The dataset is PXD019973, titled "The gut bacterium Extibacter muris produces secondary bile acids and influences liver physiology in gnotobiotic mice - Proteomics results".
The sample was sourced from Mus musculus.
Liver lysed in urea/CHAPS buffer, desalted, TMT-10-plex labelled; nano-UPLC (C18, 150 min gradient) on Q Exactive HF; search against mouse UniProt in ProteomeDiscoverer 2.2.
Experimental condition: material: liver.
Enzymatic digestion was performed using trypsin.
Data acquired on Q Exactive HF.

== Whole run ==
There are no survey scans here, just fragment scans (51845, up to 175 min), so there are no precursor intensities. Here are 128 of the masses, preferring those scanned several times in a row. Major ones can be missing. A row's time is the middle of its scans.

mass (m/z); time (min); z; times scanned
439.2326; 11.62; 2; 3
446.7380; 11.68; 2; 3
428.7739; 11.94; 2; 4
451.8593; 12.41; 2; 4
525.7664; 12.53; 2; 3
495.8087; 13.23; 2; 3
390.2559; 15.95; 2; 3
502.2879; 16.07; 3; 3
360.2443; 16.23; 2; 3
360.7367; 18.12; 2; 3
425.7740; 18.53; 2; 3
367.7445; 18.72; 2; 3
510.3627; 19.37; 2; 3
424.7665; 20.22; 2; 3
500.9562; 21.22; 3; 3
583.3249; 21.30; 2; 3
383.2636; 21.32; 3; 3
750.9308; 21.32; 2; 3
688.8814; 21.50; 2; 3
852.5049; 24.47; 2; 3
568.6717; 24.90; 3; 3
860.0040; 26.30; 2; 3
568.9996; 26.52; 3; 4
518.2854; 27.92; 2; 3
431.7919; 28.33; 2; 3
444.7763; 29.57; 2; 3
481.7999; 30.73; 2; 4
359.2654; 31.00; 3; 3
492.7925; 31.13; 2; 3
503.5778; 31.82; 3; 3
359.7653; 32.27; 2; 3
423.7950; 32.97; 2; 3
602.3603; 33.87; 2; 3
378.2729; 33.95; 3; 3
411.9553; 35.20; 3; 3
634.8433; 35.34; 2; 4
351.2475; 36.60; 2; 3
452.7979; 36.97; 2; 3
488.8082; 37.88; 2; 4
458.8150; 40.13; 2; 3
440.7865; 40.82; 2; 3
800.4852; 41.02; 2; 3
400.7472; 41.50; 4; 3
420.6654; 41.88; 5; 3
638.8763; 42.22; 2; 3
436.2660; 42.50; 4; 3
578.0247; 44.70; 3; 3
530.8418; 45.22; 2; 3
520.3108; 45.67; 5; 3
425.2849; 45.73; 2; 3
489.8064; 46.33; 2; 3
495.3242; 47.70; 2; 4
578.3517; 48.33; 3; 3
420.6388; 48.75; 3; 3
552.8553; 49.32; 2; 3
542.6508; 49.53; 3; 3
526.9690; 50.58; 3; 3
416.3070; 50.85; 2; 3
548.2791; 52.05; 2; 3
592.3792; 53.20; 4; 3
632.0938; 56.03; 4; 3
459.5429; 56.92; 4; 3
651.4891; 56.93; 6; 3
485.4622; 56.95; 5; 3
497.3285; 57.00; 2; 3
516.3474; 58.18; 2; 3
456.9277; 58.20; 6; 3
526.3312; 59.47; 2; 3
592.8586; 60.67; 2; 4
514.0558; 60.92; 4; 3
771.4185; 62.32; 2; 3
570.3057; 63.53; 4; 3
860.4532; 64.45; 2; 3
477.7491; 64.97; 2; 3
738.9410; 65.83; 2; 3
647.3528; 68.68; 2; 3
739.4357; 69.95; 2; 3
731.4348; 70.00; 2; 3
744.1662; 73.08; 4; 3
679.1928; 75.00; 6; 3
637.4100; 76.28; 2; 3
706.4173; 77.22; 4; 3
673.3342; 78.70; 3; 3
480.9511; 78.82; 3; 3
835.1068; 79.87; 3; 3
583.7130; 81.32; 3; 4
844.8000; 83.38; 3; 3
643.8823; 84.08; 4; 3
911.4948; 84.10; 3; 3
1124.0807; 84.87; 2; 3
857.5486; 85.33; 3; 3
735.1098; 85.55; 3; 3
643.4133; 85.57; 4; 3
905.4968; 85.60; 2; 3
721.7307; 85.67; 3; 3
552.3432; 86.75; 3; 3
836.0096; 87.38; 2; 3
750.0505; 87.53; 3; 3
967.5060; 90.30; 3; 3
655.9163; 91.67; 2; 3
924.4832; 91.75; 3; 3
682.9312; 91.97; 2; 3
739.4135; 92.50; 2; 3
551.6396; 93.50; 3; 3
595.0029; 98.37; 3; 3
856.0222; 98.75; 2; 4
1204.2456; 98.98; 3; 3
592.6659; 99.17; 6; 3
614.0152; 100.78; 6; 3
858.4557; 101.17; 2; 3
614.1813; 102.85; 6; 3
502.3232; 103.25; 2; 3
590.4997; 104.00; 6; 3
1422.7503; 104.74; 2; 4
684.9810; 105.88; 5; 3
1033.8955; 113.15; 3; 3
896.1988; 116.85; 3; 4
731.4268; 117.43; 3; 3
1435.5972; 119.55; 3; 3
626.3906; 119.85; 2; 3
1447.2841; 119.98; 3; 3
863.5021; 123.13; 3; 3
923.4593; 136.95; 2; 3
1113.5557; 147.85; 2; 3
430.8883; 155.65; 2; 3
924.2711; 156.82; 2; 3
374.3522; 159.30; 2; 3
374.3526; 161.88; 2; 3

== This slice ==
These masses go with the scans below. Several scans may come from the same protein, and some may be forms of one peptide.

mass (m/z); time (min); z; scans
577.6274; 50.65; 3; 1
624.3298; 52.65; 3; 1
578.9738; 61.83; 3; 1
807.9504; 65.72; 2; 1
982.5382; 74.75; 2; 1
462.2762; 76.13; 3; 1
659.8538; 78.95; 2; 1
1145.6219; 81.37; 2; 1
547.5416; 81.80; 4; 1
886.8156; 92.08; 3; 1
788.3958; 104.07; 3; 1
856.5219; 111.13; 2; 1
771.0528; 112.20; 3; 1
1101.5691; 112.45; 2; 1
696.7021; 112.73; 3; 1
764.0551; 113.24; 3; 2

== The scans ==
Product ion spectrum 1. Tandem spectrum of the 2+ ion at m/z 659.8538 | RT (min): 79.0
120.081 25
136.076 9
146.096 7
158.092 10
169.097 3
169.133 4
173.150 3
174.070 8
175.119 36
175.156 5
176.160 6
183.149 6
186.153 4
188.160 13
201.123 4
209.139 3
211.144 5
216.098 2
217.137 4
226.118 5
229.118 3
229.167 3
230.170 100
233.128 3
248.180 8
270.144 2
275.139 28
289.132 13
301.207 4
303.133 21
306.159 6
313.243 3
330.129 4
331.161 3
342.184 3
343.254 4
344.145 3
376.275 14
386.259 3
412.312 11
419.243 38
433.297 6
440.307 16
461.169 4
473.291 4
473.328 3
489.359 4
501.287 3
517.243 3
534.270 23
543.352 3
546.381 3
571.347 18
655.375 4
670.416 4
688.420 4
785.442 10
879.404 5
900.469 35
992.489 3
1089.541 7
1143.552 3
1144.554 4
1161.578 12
Marked peaks: 158.09 is y1-NH3; 175.12 is y1; 230.17 is whole tag; 289.13 is y2-NH3; 306.16 is y2; 330.13 is int. VDD; 344.15 is int. DDI; 412.31 is a2; 419.24 is y3; 440.31 is b2; 461.17 is int. MVDD; 517.24 is y4-NH3; 534.27 is y4; 543.35 is a3; 571.35 is b3; 670.42 is b4; 785.44 is b5; 879.40 is y7; 900.47 is b6; 992.49 is y8
Best hit: [TMT6plex]-PIMVDDIMR (prob. 99%)

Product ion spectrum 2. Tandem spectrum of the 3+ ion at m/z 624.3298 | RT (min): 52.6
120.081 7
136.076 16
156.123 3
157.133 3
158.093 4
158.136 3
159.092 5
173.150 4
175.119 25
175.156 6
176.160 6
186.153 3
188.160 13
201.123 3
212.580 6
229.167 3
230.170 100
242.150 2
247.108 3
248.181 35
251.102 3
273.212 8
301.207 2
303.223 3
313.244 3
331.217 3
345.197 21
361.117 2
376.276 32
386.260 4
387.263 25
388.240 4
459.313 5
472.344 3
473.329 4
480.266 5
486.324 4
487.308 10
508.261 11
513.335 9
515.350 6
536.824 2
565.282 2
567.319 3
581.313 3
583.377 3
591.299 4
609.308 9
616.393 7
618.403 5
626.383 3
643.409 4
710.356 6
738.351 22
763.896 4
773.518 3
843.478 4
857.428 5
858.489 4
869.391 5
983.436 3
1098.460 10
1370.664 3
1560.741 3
Marked peaks: 136.08 is immonium Y; 158.09 is y1-NH3; 175.12 is y1; 230.17 is whole tag; 345.20 is b1; 361.12 is int. MND; 387.26 is y4(2+); 480.27 is a2; 508.26 is b2; 515.35 is y2-NH3; 567.32 is y7(2+); 581.31 is a3; 591.30 is b3-H2O; 609.31 is b3; 643.41 is y3-NH3; 710.36 is a4; 738.35 is b4; 763.90 is y10(2+); 773.52 is y4; 869.39 is b5; 983.44 is b6; 1098.46 is b7
Best hit: [TMT6plex]-DYTEMNDLQK[TMT6plex]R (prob. 99%)

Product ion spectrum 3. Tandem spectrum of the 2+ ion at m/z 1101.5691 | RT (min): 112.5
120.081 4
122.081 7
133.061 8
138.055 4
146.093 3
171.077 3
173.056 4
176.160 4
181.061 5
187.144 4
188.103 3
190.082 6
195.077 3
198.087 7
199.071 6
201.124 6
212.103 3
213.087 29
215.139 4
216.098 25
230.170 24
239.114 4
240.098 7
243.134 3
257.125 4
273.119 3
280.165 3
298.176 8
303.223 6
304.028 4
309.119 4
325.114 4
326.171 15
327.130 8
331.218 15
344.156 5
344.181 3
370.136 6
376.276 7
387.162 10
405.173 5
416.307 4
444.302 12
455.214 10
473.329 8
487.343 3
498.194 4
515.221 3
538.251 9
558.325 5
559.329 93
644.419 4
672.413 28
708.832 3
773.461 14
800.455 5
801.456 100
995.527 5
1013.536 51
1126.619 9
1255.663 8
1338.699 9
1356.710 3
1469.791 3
Marked peaks: 133.06 is y1; 173.06 is y2-NH3; 187.14 is int. TL-CO; 188.10 is int. SQ-CO; 190.08 is y2; 198.09 is int. SQ-H2O; 201.12 is int. LS; 213.09 is int. PD; 215.14 is int. TL; 216.10 is int. SQ; 230.17 is whole tag; 243.13 is int. IE; 257.13 is int. QQ; 273.12 is int. QSG; 303.22 is a1; 326.17 is int. PDI; 331.22 is b1; 344.16 is int. SQQ; 344.18 is int. IET; 387.16 is y4-H2O; 405.17 is y4; 416.31 is a2; 444.30 is b2; 455.21 is int. DIEP; 515.22 is y5-H2O; 559.33 is b3; 644.42 is a4; 672.41 is b4; 773.46 is a5; 801.46 is b5; 995.53 is b7-H2O; 1013.54 is b7; 1126.62 is b8; 1255.66 is b9; 1338.70 is b10-H2O; 1356.71 is b10; 1469.79 is b11
Best hit: [TMT6plex]-TIDIEPDIETLLSQQSGN (prob. 99%)

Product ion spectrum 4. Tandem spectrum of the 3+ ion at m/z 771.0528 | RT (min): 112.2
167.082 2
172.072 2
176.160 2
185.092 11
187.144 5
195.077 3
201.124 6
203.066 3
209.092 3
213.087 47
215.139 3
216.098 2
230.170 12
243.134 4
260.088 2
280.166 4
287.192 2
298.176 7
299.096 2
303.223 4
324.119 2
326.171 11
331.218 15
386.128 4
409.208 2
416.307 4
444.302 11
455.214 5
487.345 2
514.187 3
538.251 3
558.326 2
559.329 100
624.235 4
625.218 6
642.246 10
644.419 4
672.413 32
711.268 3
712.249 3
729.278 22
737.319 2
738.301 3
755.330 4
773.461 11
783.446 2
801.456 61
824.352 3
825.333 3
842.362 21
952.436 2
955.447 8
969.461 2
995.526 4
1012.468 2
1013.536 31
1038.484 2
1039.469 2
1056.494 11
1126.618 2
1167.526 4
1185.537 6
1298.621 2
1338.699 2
Marked peaks: no assignments
Best hit: no peptide assigned

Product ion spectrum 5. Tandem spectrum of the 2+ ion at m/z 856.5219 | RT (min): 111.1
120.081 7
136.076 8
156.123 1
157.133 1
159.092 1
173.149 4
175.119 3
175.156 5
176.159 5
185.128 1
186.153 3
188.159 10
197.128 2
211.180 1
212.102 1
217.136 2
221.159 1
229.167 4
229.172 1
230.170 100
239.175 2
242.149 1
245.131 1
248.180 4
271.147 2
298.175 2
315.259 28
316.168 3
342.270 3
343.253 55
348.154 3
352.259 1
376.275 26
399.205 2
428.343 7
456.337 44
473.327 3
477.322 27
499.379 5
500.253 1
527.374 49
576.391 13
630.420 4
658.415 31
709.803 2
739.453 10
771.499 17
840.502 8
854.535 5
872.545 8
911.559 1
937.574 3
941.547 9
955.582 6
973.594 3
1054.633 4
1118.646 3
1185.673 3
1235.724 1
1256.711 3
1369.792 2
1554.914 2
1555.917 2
Marked peaks: 136.08 is immonium Y; 157.13 is int. LA-CO; 185.13 is int. LA; 217.14 is int. ML-CO; 230.17 is whole tag; 245.13 is int. ML; 315.26 is a1; 316.17 is int. LAM; 343.25 is b1; 376.28 is y1; 428.34 is a2; 456.34 is b2; 477.32 is y2; 499.38 is a3; 527.37 is b3; 576.39 is y3; 630.42 is a4; 658.42 is b4; 739.45 is y4; 771.50 is b5; 840.50 is y5; 854.54 is b6-H2O; 872.55 is b6; 941.55 is y6; 955.58 is b7-H2O; 973.59 is b7; 1054.63 is y7; 1118.65 is b8-H2O; 1185.67 is y8; 1235.72 is b9; 1256.71 is y9; 1369.79 is y10
Best hit: [TMT6plex]-LLAMLTTYVTK[TMT6plex] (prob. 99%)

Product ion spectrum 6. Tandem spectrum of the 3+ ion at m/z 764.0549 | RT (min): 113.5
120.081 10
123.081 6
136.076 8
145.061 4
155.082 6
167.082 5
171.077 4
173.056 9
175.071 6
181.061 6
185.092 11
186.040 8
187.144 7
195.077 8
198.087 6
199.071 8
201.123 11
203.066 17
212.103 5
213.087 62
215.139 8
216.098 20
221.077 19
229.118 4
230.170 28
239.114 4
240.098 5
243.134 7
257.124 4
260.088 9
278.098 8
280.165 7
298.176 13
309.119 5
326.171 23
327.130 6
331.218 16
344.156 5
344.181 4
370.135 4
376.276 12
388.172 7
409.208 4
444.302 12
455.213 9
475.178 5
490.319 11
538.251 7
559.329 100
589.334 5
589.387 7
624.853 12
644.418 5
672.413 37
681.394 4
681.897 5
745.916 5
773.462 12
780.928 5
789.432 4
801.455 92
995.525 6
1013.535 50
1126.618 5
Compared with scan 3, the neutral mass is about 88.02 Da heavier. Shared peaks include scan 3's b1, b2, b3, b4, b5, b7 and b8. Moved by the same mass: scan 3's y1 to 221.08 (y2 here), y2 to 278.10 (y3 here).
Marked peaks: 145.06 is int. SG; 173.06 is int. GN[Deamidated]; 185.09 is int. PD-CO; 187.14 is int. TL-CO; 198.09 is int. SQ-H2O; 201.12 is int. LS; 203.07 is y2-H2O; 213.09 is int. PD; 215.14 is int. TL; 216.10 is int. SQ; 221.08 is y2; 229.12 is int. ID; 230.17 is whole tag; 243.13 is int. IE; 257.12 is int. QQ; 260.09 is y3-H2O; 278.10 is y3; 326.17 is int. PDI; 331.22 is b1; 344.16 is int. SQQ; 344.18 is int. IET; 444.30 is b2; 455.21 is int. DIEP; 475.18 is y5-H2O; 559.33 is b3; 644.42 is a4; 672.41 is b4; 773.46 is a5; 801.46 is b5; 995.53 is b7-H2O; 1013.54 is b7; 1126.62 is b8
Best hit: [TMT6plex]-TIDIEPDIETLLSQQSGN[Deamidated]S (prob. 95%)

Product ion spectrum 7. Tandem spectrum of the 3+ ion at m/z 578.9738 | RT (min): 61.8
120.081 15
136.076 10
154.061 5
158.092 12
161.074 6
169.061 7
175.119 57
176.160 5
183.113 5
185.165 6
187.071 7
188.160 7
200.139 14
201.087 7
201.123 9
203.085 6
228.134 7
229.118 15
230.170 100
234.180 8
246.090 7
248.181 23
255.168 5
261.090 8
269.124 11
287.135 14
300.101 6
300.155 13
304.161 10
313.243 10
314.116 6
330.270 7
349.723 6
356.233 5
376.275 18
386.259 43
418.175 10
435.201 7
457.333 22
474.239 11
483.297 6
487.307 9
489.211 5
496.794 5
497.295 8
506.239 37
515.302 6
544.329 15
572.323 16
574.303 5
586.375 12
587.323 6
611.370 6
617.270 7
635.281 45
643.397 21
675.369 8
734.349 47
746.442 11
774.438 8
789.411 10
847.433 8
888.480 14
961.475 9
Marked peaks: 158.09 is y1-NH3; 175.12 is y1; 230.17 is whole tag; 287.14 is y2-NH3; 300.16 is int. VEA; 304.16 is y2; 418.18 is y3-NH3; 435.20 is y3; 457.33 is b2; 489.21 is y4-NH3; 506.24 is y4; 544.33 is int. K[TMT6plex]EG; 586.38 is b3; 617.27 is y5-H2O; 635.28 is y5; 643.40 is b4; 675.37 is int. K[TMT6plex]EGM; 734.35 is y6; 746.44 is a5; 774.44 is b5; 847.43 is y7; 888.48 is b6; 961.48 is y8
Best hit: VK[TMT6plex]EGMNIVEAMER (prob. 99%)

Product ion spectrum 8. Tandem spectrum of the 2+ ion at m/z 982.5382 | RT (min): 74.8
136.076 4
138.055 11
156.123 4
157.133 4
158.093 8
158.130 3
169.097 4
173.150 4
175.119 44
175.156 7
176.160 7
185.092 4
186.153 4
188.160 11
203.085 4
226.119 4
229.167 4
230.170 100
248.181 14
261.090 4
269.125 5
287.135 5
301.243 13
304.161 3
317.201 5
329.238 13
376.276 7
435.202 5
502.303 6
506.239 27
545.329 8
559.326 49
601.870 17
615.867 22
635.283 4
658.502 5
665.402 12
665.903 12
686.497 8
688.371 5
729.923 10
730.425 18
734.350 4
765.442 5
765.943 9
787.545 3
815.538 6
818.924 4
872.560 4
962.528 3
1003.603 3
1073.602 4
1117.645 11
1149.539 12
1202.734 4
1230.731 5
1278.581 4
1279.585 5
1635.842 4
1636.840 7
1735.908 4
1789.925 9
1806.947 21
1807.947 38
Against scan 7, the neutral mass is about 229.16 Da heavier. Recurring here: scan 7's y1, y2, y3, y4, y5 and y6. Moved by the same mass: that scan's b2 to 686.50, b3 to 815.54, b4 to 872.56, b5 to 1003.60, b6 to 1117.65.
Marked peaks: 158.09 is y1-NH3; 175.12 is y1; 203.09 is int. AM; 230.17 is whole tag; 261.09 is int. ME; 287.14 is y2-NH3; 301.24 is a1; 304.16 is y2; 329.24 is b1; 435.20 is y3; 506.24 is y4; 559.33 is b6(2+); 615.87 is b7(2+); 635.28 is y5; 658.50 is a2; 665.40 is b8(2+); 665.90 is b8(2+) M+1; 686.50 is b2; 729.92 is b9(2+); 730.43 is b9(2+) M+1; 734.35 is y6; 765.44 is b10(2+); 765.94 is b10(2+) M+1; 787.55 is a3; 815.54 is b3; 872.56 is b4; 1003.60 is b5; 1117.65 is b6; 1149.54 is y10; 1202.73 is a7; 1230.73 is b7; 1278.58 is y11; 1279.59 is y11 M+1; 1635.84 is y12; 1636.84 is y12 M+1
Best hit: [TMT6plex]-VK[TMT6plex]EGMNIVEAMER (prob. 99%)

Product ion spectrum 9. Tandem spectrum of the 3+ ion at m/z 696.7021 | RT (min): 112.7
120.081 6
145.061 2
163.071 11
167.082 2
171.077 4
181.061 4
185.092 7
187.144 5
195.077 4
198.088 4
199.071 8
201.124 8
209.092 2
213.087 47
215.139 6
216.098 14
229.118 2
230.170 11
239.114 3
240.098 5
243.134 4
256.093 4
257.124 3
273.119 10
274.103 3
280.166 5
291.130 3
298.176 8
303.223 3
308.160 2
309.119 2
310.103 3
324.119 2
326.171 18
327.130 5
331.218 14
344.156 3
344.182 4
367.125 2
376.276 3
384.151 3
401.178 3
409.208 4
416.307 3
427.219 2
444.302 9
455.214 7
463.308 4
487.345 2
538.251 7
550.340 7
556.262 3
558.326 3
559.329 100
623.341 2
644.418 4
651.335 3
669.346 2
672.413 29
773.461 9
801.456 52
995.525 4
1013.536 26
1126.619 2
Relative to scan 3, the neutral mass is about 114.04 Da lighter. The peaks in common include scan 3's b1, b2, b3, b4, b5, b7 and b8. Moved by the same mass: that scan's y4 to 291.13 (y3 here).
Marked peaks: 145.06 is y2-H2O; 163.07 is y2; 185.09 is int. PD-CO; 187.14 is int. TL-CO; 198.09 is int. SQ-H2O; 201.12 is int. LS; 213.09 is int. PD; 215.14 is int. TL; 216.10 is int. SQ; 229.12 is int. ID; 230.17 is whole tag; 243.13 is int. IE; 257.12 is int. QQ; 273.12 is y3-H2O; 274.10 is y3-NH3; 291.13 is y3; 303.22 is a1; 326.17 is int. PDI; 331.22 is b1; 344.16 is int. SQQ; 344.18 is int. IET; 401.18 is y4-H2O; 416.31 is a2; 444.30 is b2; 455.21 is int. DIEP; 556.26 is int. PDIET; 559.33 is b3; 644.42 is a4; 669.35 is int. PDIETL; 672.41 is b4; 773.46 is a5; 801.46 is b5; 995.53 is b7-H2O; 1013.54 is b7; 1126.62 is b8
Best hit: [TMT6plex]-TIDIEPDIETLLSQQSG (prob. 99%)

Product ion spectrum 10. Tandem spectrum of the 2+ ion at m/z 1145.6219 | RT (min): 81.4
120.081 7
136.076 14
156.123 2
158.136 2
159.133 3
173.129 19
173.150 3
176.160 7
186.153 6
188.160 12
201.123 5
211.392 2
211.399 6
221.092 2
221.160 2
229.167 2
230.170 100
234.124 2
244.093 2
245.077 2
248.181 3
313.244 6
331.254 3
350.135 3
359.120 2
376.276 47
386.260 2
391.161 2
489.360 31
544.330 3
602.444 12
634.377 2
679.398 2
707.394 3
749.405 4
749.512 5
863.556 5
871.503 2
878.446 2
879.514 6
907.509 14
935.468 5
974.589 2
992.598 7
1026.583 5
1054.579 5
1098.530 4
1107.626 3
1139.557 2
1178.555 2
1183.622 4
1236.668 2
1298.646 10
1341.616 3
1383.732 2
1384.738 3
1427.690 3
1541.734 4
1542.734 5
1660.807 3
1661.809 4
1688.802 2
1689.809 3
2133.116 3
Marked peaks: 120.08 is immonium F; 136.08 is immonium Y; 173.13 is a2; 201.12 is b2; 221.09 is int. YG; 230.17 is whole tag; 244.09 is int. EN; 245.08 is int. ED; 350.14 is int. YGE; 359.12 is int. DEN; 376.28 is y1; 391.16 is int. ENF; 489.36 is y2; 544.33 is int. GEK[TMT6plex]; 602.44 is y3; 634.38 is int. EK[TMT6plex]F; 707.39 is int. YGEK[TMT6plex]; 749.41 is int. K[TMT6plex]FED; 749.51 is y4; 863.56 is y5; 879.51 is a6; 907.51 is b6; 974.59 is y6-H2O; 992.60 is y6; 1026.58 is a7; 1054.58 is b7; 1107.63 is y7; 1183.62 is b8; 1236.67 is y8; 1298.65 is b9; 1383.73 is y9; 1384.74 is y9 M+1; 1427.69 is b10; 1541.73 is b11; 1542.73 is b11 M+1; 1660.81 is a12; 1661.81 is a12 M+1; 1688.80 is b12; 1689.81 is b12 M+1
Best hit: SIYGEK[TMT6plex]FEDENFILK[TMT6plex] (prob. 99%)

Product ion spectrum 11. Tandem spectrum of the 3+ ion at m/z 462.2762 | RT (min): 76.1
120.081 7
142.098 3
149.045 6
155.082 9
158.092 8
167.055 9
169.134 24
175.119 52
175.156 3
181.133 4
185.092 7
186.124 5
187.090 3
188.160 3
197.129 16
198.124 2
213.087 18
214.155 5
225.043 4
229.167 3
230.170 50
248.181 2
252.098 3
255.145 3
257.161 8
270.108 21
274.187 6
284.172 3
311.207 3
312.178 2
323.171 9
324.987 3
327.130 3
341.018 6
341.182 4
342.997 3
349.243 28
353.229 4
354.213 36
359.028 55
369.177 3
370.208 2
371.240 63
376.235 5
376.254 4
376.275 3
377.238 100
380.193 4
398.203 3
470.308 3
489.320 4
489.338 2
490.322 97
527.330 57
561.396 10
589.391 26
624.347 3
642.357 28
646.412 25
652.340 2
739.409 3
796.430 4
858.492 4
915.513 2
Marked peaks: 120.08 is immonium F; 155.08 is int. GP; 158.09 is y1-NH3; 169.13 is int. VP-CO; 175.12 is y1; 185.09 is int. PD-CO; 186.12 is y3(2+); 197.13 is int. VP; 213.09 is int. PD; 230.17 is whole tag; 257.16 is y2-NH3; 270.11 is int. GPD; 274.19 is y2; 327.13 is int. GPDG; 349.24 is a1; 353.23 is y3-H2O; 354.21 is y3-NH3; 369.18 is int. VGPD; 370.21 is y7(2+); 371.24 is y3; 377.24 is b1; 470.31 is y4; 490.32 is b2; 527.33 is y5; 561.40 is a3; 589.39 is b3; 624.35 is y6-H2O; 642.36 is y6; 646.41 is b4; 739.41 is y7; 796.43 is y8; 858.49 is b6; 915.51 is b7
Best hit: [TMT6plex]-FLVGPDGVPVR (prob. 99%)

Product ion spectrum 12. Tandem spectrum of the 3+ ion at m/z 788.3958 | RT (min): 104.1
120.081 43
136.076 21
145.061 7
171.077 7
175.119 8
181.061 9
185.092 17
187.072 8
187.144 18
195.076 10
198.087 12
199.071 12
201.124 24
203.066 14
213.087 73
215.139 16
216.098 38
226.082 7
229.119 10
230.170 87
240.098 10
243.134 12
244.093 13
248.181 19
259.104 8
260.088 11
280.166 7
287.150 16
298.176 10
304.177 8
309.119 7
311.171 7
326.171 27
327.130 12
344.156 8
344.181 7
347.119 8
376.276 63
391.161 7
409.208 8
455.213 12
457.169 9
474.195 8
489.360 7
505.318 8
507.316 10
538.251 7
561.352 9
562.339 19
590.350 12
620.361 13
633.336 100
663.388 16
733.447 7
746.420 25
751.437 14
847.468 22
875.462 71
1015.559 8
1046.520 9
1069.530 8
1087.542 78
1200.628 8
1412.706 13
Marked peaks: 120.08 is immonium F; 203.07 is y2-NH3; 259.10 is y3-H2O; 260.09 is y3-NH3; 287.15 is b2-NH3; 304.18 is b2; 326.17 is int. PDI; 344.16 is int. SQQ; 344.18 is int. IET; 347.12 is y4-NH3; 455.21 is int. DIEP; 474.20 is y5-H2O; 633.34 is b5; 746.42 is b6; 847.47 is a7; 875.46 is b7; 1069.53 is b9-H2O; 1087.54 is b9; 1200.63 is b10; 1412.71 is b12-H2O
Best hit: FRTIDIEPDIETLLSQQSGNS (prob. 90%)

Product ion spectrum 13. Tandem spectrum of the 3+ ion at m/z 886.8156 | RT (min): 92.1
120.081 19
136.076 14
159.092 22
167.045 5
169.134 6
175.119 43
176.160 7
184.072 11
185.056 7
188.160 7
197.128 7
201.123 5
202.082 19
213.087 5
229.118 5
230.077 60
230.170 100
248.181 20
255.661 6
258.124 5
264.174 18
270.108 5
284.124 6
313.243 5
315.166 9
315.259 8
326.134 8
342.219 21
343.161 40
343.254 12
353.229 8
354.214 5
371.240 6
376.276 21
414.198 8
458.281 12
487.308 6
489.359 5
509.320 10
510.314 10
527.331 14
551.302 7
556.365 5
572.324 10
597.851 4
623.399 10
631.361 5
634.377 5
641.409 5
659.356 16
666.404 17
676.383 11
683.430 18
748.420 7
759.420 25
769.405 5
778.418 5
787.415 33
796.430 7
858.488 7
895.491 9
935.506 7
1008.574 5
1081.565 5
Marked peaks: 120.08 is immonium F; 159.09 is immonium W; 175.12 is y1; 202.08 is a2; 230.08 is b2; 230.17 is whole tag; 255.66 is y4-NH3(2+); 264.17 is y4(2+); 270.11 is int. GPD; 315.17 is a3; 326.13 is b3-NH3; 342.22 is y6(2+); 343.16 is b3; 353.23 is int. PVR; 414.20 is b4; 510.31 is y4-NH3; 634.38 is int. FEK[TMT6plex]; 666.40 is y6-NH3; 683.43 is y6; 748.42 is int. NFEK[TMT6plex]; 935.51 is y9-NH3
Best hit: NDIAWNFEK[TMT6plex]FLVGPDGVPVRR (prob. 90%)

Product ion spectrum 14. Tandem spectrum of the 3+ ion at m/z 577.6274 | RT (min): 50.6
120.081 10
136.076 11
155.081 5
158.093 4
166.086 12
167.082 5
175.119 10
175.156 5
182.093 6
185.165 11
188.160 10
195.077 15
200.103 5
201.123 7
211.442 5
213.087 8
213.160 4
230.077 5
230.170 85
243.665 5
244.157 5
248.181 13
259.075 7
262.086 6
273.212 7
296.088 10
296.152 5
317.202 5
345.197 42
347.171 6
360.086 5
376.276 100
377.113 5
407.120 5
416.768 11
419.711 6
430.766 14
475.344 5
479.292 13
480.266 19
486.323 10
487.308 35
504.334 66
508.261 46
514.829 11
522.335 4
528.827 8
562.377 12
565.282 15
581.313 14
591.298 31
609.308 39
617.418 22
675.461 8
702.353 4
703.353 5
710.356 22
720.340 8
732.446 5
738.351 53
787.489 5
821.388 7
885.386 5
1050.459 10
Compared with scan 2, this peptide measures about 140.11 Da lighter. Shared peaks include scan 2's b1, b2, b3 and b4.
Marked peaks: 136.08 is immonium Y; 230.08 is int. ND; 230.17 is whole tag; 244.16 is y2-NH3(2+); 262.09 is int. M[Oxidation]N; 317.20 is a1; 345.20 is b1; 376.28 is y1; 377.11 is int. M[Oxidation]ND; 480.27 is a2; 486.32 is y2-H2O; 487.31 is y2-NH3; 504.33 is y2; 508.26 is b2; 581.31 is a3; 591.30 is b3-H2O; 609.31 is b3; 617.42 is y3; 710.36 is a4; 720.34 is b4-H2O; 732.45 is y4; 738.35 is b4; 821.39 is b5-CH4SO; 885.39 is b5; 1050.46 is b7-CH4SO
Best hit: [TMT6plex]-DYTEM[Oxidation]NDLQK[TMT6plex] (prob. 99%)

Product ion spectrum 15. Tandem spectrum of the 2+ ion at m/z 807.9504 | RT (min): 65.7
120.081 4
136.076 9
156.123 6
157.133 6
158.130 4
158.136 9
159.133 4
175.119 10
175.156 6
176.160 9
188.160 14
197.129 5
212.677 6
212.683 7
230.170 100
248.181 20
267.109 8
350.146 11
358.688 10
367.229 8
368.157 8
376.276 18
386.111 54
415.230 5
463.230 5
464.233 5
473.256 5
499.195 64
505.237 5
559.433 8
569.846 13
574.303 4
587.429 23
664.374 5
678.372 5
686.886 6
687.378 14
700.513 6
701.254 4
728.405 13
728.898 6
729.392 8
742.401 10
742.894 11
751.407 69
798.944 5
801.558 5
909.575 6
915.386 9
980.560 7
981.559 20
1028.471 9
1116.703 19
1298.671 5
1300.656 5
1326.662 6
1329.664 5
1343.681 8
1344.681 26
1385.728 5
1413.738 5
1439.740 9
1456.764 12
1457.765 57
Marked peaks: 230.17 is whole tag; 559.43 is a1; 569.85 is b6(2+); 587.43 is b1; 678.37 is b8(2+); 700.51 is b2; 701.25 is y6; 742.40 is b9(2+); 798.94 is prec-H2O(2+); 801.56 is b3; 915.39 is y8; 1028.47 is y9
Best hit: [TMT6plex]-K[TMT6plex]ITISDC[Carbamidomethyl]GQL with a sodium ion in place of a proton (+21.982 Da); the site is not settled (prob. 40%)

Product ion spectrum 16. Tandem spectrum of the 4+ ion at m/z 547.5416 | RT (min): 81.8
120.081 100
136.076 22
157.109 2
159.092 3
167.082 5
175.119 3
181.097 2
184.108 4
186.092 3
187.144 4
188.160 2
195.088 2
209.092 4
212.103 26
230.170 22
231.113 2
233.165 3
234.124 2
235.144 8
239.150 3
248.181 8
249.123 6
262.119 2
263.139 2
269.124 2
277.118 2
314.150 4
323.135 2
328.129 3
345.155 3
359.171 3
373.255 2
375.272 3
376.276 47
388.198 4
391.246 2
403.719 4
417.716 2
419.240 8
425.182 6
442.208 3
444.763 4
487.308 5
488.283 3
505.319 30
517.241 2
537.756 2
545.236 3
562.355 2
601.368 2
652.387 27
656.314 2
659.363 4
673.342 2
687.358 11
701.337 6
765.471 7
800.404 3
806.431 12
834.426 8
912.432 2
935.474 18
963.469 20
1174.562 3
Marked peaks: 120.08 is immonium F; 136.08 is immonium Y; 184.11 is int. PN-CO; 212.10 is int. PN; 230.17 is whole tag; 231.11 is int. FT-H2O; 234.12 is int. NF-CO; 235.14 is a2; 249.12 is int. FT; 262.12 is int. NF; 263.14 is b2; 269.12 is int. PGGG; 277.12 is int. FE; 359.17 is int. PNF; 376.28 is y1; 391.25 is a3; 417.72 is b8(2+); 419.24 is b3; 487.31 is y2-H2O; 505.32 is y2; 545.24 is int. PGGGFE; 652.39 is y3; 659.36 is a7; 687.36 is b7; 765.47 is y4; 806.43 is a8; 834.43 is b8; 935.47 is a9; 963.47 is b9; 1174.56 is b11
Best hit: YVRPGGGFEPNFTLFEK[TMT6plex] (prob. 99%)

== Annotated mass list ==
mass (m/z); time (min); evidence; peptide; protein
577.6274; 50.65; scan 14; [TMT6plex]-DYTEM[Oxidation]NDLQK[TMT6plex]; Gpx1
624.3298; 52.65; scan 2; [TMT6plex]-DYTEMNDLQK[TMT6plex]R; Gpx1
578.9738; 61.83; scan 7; VK[TMT6plex]EGMNIVEAMER; Ppia
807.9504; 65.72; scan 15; [TMT6plex]-K[TMT6plex]ITISDC[Carbamidomethyl]GQL + a sodium ion in place of a proton (+21.982 Da) (site open) (only a guess); Ppia, if the peptide is right
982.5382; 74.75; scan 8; [TMT6plex]-VK[TMT6plex]EGMNIVEAMER; Ppia
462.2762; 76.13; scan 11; [TMT6plex]-FLVGPDGVPVR; Gpx1
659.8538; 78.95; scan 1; [TMT6plex]-PIMVDDIMR; Protein C19orf12 homolog (Q8WUR0)
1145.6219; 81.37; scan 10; SIYGEK[TMT6plex]FEDENFILK[TMT6plex]; Ppia
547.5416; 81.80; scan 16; YVRPGGGFEPNFTLFEK[TMT6plex]; Gpx1
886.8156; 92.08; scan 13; NDIAWNFEK[TMT6plex]FLVGPDGVPVRR; Gpx1
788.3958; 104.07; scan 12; FRTIDIEPDIETLLSQQSGNS; Gpx1
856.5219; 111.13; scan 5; [TMT6plex]-LLAMLTTYVTK[TMT6plex]; Protein C19orf12 homolog (Q8WUR0)
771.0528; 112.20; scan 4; unlabelled; -
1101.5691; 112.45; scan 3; [TMT6plex]-TIDIEPDIETLLSQQSGN; Gpx1
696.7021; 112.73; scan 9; [TMT6plex]-TIDIEPDIETLLSQQSG; Gpx1
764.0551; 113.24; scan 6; [TMT6plex]-TIDIEPDIETLLSQQSGN[Deamidated]S; Gpx1

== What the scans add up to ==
- Scans 1 and 5: 2 peptides of Protein C19orf12 homolog (Q8WUR0). These scans cover residues 2-10 and 121-131 of its 141 residues.
- Scans 2, 3, 6, 9, 11, 12, 13, 14 and 16: 9 peptides of Glutathione peroxidase 1 (Gpx1, P11352). These scans cover residues 53-63, 96-112, 156-176 and 181-201 of its 201 residues.
- Scans 7, 8 and 10: 2 peptides of Peptidyl-prolyl cis-trans isomerase A (Ppia, P17742). These scans cover residues 77-91 and 132-144 of its 164 residues. Scan 15 may belong here too.